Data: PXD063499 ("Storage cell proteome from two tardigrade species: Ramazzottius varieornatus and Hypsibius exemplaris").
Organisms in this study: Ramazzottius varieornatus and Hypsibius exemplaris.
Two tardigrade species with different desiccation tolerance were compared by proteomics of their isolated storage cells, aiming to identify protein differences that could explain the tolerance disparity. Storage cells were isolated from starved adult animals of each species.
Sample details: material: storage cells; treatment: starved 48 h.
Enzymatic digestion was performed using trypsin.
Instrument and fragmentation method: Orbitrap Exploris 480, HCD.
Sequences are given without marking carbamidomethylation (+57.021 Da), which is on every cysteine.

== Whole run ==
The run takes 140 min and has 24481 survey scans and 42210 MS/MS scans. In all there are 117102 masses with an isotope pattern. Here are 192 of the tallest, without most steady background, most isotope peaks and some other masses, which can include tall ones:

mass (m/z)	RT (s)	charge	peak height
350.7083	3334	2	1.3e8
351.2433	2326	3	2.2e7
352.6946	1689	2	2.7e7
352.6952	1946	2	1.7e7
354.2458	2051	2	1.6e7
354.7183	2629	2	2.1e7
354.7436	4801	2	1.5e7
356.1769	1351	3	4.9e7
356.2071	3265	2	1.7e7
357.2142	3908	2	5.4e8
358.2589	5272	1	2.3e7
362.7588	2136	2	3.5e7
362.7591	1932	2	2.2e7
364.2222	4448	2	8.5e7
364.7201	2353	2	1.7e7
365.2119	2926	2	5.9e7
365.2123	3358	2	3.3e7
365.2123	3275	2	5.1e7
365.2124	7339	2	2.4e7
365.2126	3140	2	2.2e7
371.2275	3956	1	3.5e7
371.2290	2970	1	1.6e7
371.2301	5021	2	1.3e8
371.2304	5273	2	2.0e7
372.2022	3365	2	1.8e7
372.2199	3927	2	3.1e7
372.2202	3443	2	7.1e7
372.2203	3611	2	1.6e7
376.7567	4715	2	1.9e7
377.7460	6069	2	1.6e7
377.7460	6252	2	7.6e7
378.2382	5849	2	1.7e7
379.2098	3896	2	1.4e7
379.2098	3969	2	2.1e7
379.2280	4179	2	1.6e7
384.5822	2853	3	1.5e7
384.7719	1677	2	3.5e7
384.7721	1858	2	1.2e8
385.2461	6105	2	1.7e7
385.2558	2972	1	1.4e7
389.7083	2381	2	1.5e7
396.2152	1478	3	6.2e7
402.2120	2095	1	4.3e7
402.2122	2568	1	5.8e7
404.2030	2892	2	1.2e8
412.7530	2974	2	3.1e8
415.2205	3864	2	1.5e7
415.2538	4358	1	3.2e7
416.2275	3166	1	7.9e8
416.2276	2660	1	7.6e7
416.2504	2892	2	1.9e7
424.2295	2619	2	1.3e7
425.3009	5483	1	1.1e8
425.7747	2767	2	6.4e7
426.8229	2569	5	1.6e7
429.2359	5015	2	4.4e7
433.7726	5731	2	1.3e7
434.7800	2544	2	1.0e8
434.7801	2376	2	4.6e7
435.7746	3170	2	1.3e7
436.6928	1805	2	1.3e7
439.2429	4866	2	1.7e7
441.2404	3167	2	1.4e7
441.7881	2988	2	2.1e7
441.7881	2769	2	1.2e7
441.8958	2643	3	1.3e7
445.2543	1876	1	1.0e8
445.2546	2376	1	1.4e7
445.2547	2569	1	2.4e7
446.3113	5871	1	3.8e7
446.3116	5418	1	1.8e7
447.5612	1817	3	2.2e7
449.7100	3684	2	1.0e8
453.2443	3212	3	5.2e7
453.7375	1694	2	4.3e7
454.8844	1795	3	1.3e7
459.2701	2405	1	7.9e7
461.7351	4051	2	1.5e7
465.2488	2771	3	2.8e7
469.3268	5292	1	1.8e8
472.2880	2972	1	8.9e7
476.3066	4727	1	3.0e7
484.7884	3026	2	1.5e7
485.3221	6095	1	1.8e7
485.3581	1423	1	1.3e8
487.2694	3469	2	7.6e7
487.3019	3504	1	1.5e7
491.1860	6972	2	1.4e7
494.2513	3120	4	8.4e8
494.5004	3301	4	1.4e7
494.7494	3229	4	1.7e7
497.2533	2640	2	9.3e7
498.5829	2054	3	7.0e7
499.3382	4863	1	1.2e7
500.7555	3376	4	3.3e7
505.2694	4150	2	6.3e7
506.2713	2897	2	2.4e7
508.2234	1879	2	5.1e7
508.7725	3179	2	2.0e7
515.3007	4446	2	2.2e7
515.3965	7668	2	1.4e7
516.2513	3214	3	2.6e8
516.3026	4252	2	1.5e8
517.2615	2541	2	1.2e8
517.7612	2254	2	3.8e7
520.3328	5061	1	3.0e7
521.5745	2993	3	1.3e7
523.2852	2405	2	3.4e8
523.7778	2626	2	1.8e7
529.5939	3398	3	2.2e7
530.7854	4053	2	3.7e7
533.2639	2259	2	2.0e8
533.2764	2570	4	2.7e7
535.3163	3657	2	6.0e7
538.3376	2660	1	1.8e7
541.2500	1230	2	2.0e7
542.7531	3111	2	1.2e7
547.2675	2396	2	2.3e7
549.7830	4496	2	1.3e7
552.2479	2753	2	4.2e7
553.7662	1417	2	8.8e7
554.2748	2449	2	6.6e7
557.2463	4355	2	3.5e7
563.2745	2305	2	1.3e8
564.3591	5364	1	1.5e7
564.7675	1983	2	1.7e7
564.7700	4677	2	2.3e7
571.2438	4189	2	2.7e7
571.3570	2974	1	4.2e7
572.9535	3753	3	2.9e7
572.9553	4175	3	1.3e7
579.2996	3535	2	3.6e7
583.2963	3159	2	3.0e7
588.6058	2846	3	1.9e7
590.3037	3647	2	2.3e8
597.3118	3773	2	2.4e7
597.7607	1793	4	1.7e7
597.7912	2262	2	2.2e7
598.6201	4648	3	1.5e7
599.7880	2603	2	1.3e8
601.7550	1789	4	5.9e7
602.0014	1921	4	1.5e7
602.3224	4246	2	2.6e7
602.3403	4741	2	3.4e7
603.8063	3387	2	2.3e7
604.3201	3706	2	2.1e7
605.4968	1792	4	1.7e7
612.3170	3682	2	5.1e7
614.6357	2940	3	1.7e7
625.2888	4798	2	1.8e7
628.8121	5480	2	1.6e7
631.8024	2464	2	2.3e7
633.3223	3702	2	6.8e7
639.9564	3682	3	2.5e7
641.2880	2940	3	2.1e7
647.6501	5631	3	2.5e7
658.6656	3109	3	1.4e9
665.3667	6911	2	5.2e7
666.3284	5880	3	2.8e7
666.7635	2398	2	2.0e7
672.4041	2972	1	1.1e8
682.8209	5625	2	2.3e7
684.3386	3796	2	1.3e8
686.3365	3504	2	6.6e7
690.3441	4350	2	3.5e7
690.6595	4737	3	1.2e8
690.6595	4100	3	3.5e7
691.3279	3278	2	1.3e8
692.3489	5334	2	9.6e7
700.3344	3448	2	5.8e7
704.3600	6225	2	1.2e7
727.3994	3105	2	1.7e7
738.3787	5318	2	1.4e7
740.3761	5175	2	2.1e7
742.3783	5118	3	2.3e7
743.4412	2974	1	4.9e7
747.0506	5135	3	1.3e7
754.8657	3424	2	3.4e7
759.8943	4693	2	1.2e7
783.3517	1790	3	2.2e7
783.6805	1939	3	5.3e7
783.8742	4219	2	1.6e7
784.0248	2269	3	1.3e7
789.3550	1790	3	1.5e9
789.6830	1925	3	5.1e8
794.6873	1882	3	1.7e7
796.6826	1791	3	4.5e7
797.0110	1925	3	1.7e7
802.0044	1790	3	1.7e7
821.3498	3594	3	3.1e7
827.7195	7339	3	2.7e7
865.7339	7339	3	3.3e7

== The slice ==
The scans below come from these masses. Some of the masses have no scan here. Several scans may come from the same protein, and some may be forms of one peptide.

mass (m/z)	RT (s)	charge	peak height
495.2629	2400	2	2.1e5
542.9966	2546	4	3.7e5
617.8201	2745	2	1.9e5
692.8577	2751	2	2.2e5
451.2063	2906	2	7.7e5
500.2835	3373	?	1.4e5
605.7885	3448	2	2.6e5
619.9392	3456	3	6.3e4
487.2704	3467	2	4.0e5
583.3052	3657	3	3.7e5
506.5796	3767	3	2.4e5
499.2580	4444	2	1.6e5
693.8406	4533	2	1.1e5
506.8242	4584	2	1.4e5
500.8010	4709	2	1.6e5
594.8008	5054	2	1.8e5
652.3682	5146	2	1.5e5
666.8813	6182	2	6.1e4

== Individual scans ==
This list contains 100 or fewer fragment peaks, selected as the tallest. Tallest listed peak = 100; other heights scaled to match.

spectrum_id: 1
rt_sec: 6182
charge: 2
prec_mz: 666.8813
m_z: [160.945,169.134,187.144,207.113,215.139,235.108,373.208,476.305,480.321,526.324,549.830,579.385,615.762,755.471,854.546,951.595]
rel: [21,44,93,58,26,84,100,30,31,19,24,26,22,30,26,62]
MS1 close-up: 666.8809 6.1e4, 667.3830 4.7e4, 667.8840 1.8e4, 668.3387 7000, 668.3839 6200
Fragment matches: 207.113 a2 | 235.108 b2 | 373.208 y3 | 476.305 y9^2+ | 480.321 internal PVALV | 549.830 y10^2+ | 755.471 y7 | 854.546 y8 | 951.595 y9
Candidates:
1. YAFPVALVVPEK (90%)

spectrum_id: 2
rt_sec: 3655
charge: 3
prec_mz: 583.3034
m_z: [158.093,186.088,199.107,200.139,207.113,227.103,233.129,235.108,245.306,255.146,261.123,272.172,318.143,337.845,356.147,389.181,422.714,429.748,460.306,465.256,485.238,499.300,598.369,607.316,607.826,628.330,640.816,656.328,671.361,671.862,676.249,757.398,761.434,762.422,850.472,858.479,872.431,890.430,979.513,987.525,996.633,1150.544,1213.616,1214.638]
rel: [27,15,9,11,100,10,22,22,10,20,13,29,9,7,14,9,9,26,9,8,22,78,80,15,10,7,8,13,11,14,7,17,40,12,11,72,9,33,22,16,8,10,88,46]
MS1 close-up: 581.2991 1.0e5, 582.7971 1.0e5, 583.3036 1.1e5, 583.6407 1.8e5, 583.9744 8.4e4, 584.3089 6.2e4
Fragment matches: 158.093 y1-NH3 | 199.107 internal PE-CO | 200.139 internal AK | 207.113 a2 | 227.103 internal PE | 233.129 internal PY-CO | 235.108 b2 | 255.146 y2-NH3 | 261.123 internal PY | 272.172 y2 | 318.143 b3-H2O | 356.147 internal PEE | 389.181 b4-H2O | 429.748 y7^2+ | 485.238 b9-H2O^2+ | 499.300 y4 | 598.369 y5 | 607.316 y10^2+ | 671.361 y11^2+ | 671.862 y11^2+ M+1 | 757.398 y13^2+ | 761.434 y6 | 858.479 y7 | 872.431 b8-H2O | 890.430 b8 | 987.525 y8 | 1150.544 b10 | 1213.616 y10
Candidates:
1. AYTAKPEEPYVNIPR (99%)

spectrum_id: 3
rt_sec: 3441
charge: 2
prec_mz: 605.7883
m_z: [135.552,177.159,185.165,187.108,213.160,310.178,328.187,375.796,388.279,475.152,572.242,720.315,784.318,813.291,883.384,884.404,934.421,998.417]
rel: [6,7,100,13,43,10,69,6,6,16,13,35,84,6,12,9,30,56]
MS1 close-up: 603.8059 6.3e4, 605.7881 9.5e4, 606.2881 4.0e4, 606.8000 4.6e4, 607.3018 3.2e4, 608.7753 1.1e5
Fragment matches: 185.165 a2 | 213.160 b2 | 310.178 y2 | 328.187 b3 | 475.152 internal PDM[Oxidation]D | 572.242 y4 | 784.318 y6 | 883.384 y7 | 934.421 y8-CH4SO | 998.417 y8
Candidates:
1. LVDVPDM[Oxidation]DYK (99%)

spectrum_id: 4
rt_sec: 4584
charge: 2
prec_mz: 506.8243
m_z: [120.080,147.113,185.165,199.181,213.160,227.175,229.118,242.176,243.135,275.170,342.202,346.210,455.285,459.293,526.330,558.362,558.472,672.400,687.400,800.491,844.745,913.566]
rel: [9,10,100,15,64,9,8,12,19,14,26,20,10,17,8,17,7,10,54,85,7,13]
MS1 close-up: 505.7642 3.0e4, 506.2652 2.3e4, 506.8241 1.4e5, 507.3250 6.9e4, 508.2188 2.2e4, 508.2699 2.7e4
Fragment matches: 147.113 y1 | 185.165 a2 | 199.181 internal LI-CO | 213.160 b2 | 227.175 internal LI | 229.118 internal EV | 243.135 internal IE | 275.170 y2 | 342.202 internal IEV | 346.210 y3 | 455.285 b4 | 459.293 y4 | 558.362 y5 | 687.400 y6 | 800.491 y7 | 913.566 y8
Candidates:
1. VLIEVLAQK (99%)

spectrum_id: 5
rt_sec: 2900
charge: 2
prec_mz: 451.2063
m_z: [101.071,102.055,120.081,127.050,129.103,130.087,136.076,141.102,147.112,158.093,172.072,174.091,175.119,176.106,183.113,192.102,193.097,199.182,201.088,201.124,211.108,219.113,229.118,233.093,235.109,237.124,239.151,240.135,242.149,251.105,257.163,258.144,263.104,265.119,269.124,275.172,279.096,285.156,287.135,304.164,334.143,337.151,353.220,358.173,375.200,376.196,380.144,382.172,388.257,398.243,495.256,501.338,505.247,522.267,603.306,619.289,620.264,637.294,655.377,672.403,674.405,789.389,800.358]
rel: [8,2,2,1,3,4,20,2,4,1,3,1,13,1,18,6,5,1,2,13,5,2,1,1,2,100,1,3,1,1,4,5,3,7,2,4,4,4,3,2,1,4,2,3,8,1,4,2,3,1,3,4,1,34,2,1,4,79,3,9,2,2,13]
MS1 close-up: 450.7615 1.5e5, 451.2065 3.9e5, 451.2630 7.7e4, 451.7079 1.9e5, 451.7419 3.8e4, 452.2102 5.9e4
Fragment matches: 102.055 imm E | 120.081 imm F | 136.076 imm Y | 158.093 y1-NH3 | 175.119 y1 | 201.088 internal AE | 219.113 internal FA | 235.109 internal DF-CO | 237.124 a2 | 251.105 internal YD-CO | 263.104 internal DF | 265.119 b2 | 279.096 internal YD | 287.135 y2-NH3 | 304.164 y2 | 334.143 internal DFA | 358.173 y3-NH3 | 375.200 y3 | 380.144 b3 | 522.267 y4 | 619.289 y5-H2O | 620.264 y5-NH3 | 637.294 y5 | 800.358 y6
Candidates:
1. TYDFAER (99%)

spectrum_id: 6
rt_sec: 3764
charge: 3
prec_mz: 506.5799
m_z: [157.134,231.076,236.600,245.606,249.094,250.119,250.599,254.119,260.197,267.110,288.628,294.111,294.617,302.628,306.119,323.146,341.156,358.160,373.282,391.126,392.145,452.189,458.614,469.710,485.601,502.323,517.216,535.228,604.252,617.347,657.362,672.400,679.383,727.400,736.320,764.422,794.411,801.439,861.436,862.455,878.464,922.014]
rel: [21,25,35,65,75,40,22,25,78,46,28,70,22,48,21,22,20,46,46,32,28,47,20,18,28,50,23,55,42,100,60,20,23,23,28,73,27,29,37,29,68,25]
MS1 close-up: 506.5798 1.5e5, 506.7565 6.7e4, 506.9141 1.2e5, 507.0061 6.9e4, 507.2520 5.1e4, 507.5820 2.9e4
Fragment matches: 260.197 y2 | 267.110 b2 | 306.119 b3-H2O | 323.146 internal HGQ | 358.160 internal DEL | 373.282 y3 | 392.145 internal FDE | 452.189 b4 | 502.323 y4 | 535.228 b5-H2O | 617.347 y5 | 764.422 y6 | 861.436 y7-NH3 | 878.464 y7
Candidates:
1. EHGQTSNFDELLK (99%)

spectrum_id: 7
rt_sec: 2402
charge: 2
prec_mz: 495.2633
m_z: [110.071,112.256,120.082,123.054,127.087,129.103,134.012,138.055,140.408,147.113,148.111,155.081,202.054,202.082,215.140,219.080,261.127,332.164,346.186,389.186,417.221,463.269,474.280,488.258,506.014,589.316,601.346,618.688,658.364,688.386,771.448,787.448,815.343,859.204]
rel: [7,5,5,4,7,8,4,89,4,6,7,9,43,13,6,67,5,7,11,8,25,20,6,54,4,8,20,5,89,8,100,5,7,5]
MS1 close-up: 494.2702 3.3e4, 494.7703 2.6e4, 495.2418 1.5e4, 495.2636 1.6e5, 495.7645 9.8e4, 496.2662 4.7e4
Fragment matches: 155.081 b2-CH4SO | 219.080 b2 | 261.127 internal M[Oxidation]I | 332.164 b3 | 346.186 y4 | 389.186 b4 | 417.221 y5 | 488.258 y6 | 601.346 y7 | 658.364 y8 | 771.448 y9
Candidates:
1. AM[Oxidation]IGIAAGGGR (99%)

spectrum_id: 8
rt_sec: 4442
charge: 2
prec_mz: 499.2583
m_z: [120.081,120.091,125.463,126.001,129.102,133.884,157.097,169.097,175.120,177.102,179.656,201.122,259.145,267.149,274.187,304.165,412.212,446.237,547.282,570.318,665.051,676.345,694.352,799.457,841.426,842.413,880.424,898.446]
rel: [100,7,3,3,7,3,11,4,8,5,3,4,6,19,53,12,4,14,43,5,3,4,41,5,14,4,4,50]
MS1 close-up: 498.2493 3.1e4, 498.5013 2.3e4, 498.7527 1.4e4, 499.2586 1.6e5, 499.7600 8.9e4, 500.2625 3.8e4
Fragment matches: 120.081 imm F | 129.102 a2 | 157.097 b2 | 175.120 y1 | 274.187 y2 | 304.165 b3 | 412.212 y7-H2O^2+ | 446.237 y4 | 547.282 y5 | 676.345 y6-H2O | 694.352 y6 | 841.426 y7 | 880.424 y8-H2O | 898.446 y8
Candidates:
1. VGFFTGDVR (99%)

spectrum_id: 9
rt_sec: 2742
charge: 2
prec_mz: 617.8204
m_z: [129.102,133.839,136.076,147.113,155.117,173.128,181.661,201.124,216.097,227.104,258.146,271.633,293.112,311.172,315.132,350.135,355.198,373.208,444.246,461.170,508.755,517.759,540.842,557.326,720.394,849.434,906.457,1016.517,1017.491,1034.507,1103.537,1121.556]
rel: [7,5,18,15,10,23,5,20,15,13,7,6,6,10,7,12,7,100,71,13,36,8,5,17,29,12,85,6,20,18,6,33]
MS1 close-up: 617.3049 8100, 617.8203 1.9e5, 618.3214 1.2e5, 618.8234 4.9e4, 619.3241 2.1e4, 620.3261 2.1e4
Fragment matches: 129.102 y1-H2O | 136.076 imm Y | 147.113 y1 | 173.128 a2 | 201.124 b2 | 216.097 internal SQ | 227.104 internal PE | 258.146 y2-H2O | 293.112 internal EY | 311.172 b3-H2O | 315.132 internal QGE | 350.135 internal GEY | 355.198 y3-H2O | 373.208 y3 | 444.246 y4 | 508.755 y9-H2O^2+ | 517.759 y9^2+ | 557.326 y5 | 720.394 y6 | 849.434 y7 | 906.457 y8 | 1016.517 y9-H2O | 1017.491 y9-NH3 | 1034.507 y9 | 1103.537 y10-H2O | 1121.556 y10
Candidates:
1. LSQGEYIAPEK (99%)

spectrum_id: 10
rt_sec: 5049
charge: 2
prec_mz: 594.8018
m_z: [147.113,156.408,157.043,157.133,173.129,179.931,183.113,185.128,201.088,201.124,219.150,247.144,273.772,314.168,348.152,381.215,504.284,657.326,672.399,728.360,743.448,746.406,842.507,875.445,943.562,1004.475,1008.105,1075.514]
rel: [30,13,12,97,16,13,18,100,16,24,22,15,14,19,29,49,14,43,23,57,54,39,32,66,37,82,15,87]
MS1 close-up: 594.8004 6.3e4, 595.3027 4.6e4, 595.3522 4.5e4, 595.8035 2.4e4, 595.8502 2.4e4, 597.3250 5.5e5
Fragment matches: 147.113 y1 | 157.133 a2 | 185.128 b2 | 201.088 internal AE | 201.124 y2-NH3 | 314.168 b3 | 381.215 y3 | 657.326 y5 | 728.360 y6 | 1004.475 y8 | 1075.514 y9
Candidates:
1. IAEFAFEYAK (99%)

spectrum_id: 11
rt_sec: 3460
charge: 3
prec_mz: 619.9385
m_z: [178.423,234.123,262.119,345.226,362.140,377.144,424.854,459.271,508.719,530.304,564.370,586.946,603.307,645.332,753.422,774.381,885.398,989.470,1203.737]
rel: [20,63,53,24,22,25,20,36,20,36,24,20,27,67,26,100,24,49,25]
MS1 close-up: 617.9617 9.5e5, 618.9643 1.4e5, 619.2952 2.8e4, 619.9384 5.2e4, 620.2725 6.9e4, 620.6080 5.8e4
Fragment matches: 234.123 a2 | 262.119 b2 | 345.226 y3 | 377.144 b3 | 459.271 y4 | 530.304 y5 | 645.332 y6 | 774.381 y7 | 885.398 y8-NH3 | 989.470 y9
Candidates:
1. NFDYSNQSQEDANGIR (99%)

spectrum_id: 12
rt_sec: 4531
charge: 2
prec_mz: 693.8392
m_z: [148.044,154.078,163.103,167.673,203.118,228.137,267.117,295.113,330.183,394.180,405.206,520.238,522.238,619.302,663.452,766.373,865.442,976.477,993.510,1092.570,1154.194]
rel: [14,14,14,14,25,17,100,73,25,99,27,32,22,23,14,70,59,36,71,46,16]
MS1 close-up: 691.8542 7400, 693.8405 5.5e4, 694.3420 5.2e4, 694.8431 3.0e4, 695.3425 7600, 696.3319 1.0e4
Fragment matches: 228.137 internal VQ | 267.117 a2 | 295.113 b2 | 330.183 b3-CH4SO | 394.180 b3 | 405.206 y4 | 520.238 y5 | 522.238 b4 | 619.302 y6 | 766.373 y7 | 865.442 y8 | 976.477 y9-NH3 | 1092.570 y10
Candidates:
1. M[Oxidation]FVQVFVDGNSK (99%)

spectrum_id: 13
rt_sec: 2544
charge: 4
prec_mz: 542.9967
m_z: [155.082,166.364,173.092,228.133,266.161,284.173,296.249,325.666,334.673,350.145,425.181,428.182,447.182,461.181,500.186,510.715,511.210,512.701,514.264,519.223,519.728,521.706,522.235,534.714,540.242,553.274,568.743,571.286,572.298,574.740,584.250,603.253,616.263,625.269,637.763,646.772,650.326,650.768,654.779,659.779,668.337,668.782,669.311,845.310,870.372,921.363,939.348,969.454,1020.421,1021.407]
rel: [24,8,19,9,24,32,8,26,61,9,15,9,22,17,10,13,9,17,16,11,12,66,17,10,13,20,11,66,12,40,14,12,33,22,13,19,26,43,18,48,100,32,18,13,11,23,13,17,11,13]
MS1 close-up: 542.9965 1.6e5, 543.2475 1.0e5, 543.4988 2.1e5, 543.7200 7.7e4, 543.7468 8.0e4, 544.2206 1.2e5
Fragment matches: 155.082 internal PG | 173.092 a2 | 228.133 internal VQ | 266.161 y2-H2O | 284.173 y2 | 325.666 y6-H2O^2+ | 334.673 y6^2+ | 425.181 internal GTEH | 461.181 b8-H2O^2+ | 510.715 b9-H2O^2+ | 514.264 y4 | 522.235 internal PGTEH | 553.274 y5-H2O | 571.286 y5 | 574.740 b10-H2O^2+ | 625.269 b11-H2O^2+ | 650.326 y6-H2O | 668.337 y6 | 668.782 b12-H2O^2+ | 870.372 b16-NH3^2+ | 1020.421 b9-H2O
Candidates:
1. EAGEDHYHVQTSFPGTEHK (90%)

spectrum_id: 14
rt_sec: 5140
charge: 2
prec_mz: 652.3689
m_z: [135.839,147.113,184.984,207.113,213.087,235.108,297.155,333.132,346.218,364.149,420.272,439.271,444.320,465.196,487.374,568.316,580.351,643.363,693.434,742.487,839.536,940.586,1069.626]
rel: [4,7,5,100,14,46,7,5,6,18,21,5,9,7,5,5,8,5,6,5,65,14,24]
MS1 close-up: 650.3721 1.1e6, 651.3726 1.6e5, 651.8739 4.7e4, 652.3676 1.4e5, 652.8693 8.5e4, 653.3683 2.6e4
Fragment matches: 147.113 y1 | 207.113 a2 | 235.108 b2 | 297.155 internal PQA | 364.149 b3 | 420.272 y8^2+ | 444.320 y4 | 465.196 b4 | 643.363 precursor-H2O^2+ | 742.487 y7 | 839.536 y8 | 940.586 y9 | 1069.626 y10
Candidates:
1. SFETPQAVALLK (99%)

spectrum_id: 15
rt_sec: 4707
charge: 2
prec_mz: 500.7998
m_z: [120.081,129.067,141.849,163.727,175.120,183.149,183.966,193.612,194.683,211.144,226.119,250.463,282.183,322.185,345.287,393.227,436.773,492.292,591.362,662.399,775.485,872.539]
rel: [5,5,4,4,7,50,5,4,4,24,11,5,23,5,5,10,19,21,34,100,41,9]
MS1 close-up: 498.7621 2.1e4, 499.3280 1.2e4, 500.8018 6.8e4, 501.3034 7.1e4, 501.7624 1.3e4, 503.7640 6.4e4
Fragment matches: 120.081 imm F | 129.067 b2 | 175.120 y1 | 183.149 internal PL-CO | 211.144 internal PL | 226.119 b3 | 282.183 internal APL | 322.185 y2 | 393.227 y3 | 436.773 y8^2+ | 492.292 y4 | 591.362 y5 | 662.399 y6 | 775.485 y7 | 872.539 y8
Candidates:
1. GAPLAVVAFR (99%)

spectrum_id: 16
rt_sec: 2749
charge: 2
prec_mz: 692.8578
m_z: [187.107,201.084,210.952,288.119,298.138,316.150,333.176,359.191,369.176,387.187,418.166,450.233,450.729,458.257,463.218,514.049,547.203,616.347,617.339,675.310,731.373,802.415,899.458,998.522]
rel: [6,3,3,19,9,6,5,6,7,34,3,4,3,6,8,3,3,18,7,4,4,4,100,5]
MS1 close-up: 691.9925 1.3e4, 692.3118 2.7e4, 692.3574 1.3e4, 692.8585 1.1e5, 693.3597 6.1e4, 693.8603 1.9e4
Fragment matches: 187.107 b2 | 288.119 internal SEA | 298.138 b3-H2O | 316.150 b3 | 359.191 a4 | 369.176 b4-H2O | 387.187 b4 | 450.233 y9^2+ | 616.347 y6 | 731.373 y7 | 802.415 y8 | 899.458 y9 | 998.522 y10
Candidates:
1. VSEAVPADGPTVSR (99%)

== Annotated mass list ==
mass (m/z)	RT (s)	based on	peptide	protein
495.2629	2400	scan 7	AM[Oxidation]IGIAAGGGR	Large ribosomal subunit protein uL2 (A0A1W0X1H9)
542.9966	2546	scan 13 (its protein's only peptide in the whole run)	EAGEDHYHVQTSFPGTEHK	SAHS4 (A0A1D1UN89) (rests on one peptide)
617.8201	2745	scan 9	LSQGEYIAPEK	Long-chain-fatty-acid--CoA ligase (A0A1W0XEZ0)
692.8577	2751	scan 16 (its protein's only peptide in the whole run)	VSEAVPADGPTVSR	Uncharacterized protein (A0A1W0XAX4) (rests on one peptide)
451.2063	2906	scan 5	TYDFAER	Large ribosomal subunit protein uL2 (A0A1W0X1H9)
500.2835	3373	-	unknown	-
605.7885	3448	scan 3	LVDVPDM[Oxidation]DYK	Long-chain-fatty-acid--CoA ligase (A0A1W0XEZ0)
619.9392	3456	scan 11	NFDYSNQSQEDANGIR	Long-chain-fatty-acid--CoA ligase (A0A1W0XEZ0)
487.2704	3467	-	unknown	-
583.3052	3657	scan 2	AYTAKPEEPYVNIPR	Long-chain-fatty-acid--CoA ligase (A0A1W0XEZ0)
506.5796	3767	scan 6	EHGQTSNFDELLK	Long-chain-fatty-acid--CoA ligase (A0A1W0XEZ0)
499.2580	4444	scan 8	VGFFTGDVR	Long-chain-fatty-acid--CoA ligase (A0A1W0XEZ0)
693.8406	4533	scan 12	M[Oxidation]FVQVFVDGNSK	Long-chain-fatty-acid--CoA ligase (A0A1W0XEZ0)
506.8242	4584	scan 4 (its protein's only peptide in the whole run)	VLIEVLAQK	Glutathione S-transferase omega (A0A1W0XDI3) (rests on one peptide)
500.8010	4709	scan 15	GAPLAVVAFR	Large ribosomal subunit protein uL2 (A0A1W0X1H9)
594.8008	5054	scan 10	IAEFAFEYAK	Isocitrate dehydrogenase [NAD] subunit, mitochondrial (A0A1W0WHL8)
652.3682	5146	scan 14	SFETPQAVALLK	Long-chain-fatty-acid--CoA ligase (A0A1W0XEZ0)
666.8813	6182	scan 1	YAFPVALVVPEK	Long-chain-fatty-acid--CoA ligase (A0A1W0XEZ0)

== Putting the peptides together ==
- Scans 1, 2, 3, 6, 8, 9, 11, 12 and 14: 9 peptides of Long-chain-fatty-acid--CoA ligase (BV898_00130, A0A1W0XEZ0). These scans cover residues 41-56, 59-73, 322-330, 473-482, 544-554, 564-587, 596-608 and 631-642 of its 681 residues.
- Scans 5, 7 and 15: 3 peptides of Large ribosomal subunit protein uL2 (BV898_04799, A0A1W0X1H9). These scans cover residues 31-37, 55-64 and 164-174 of its 258 residues.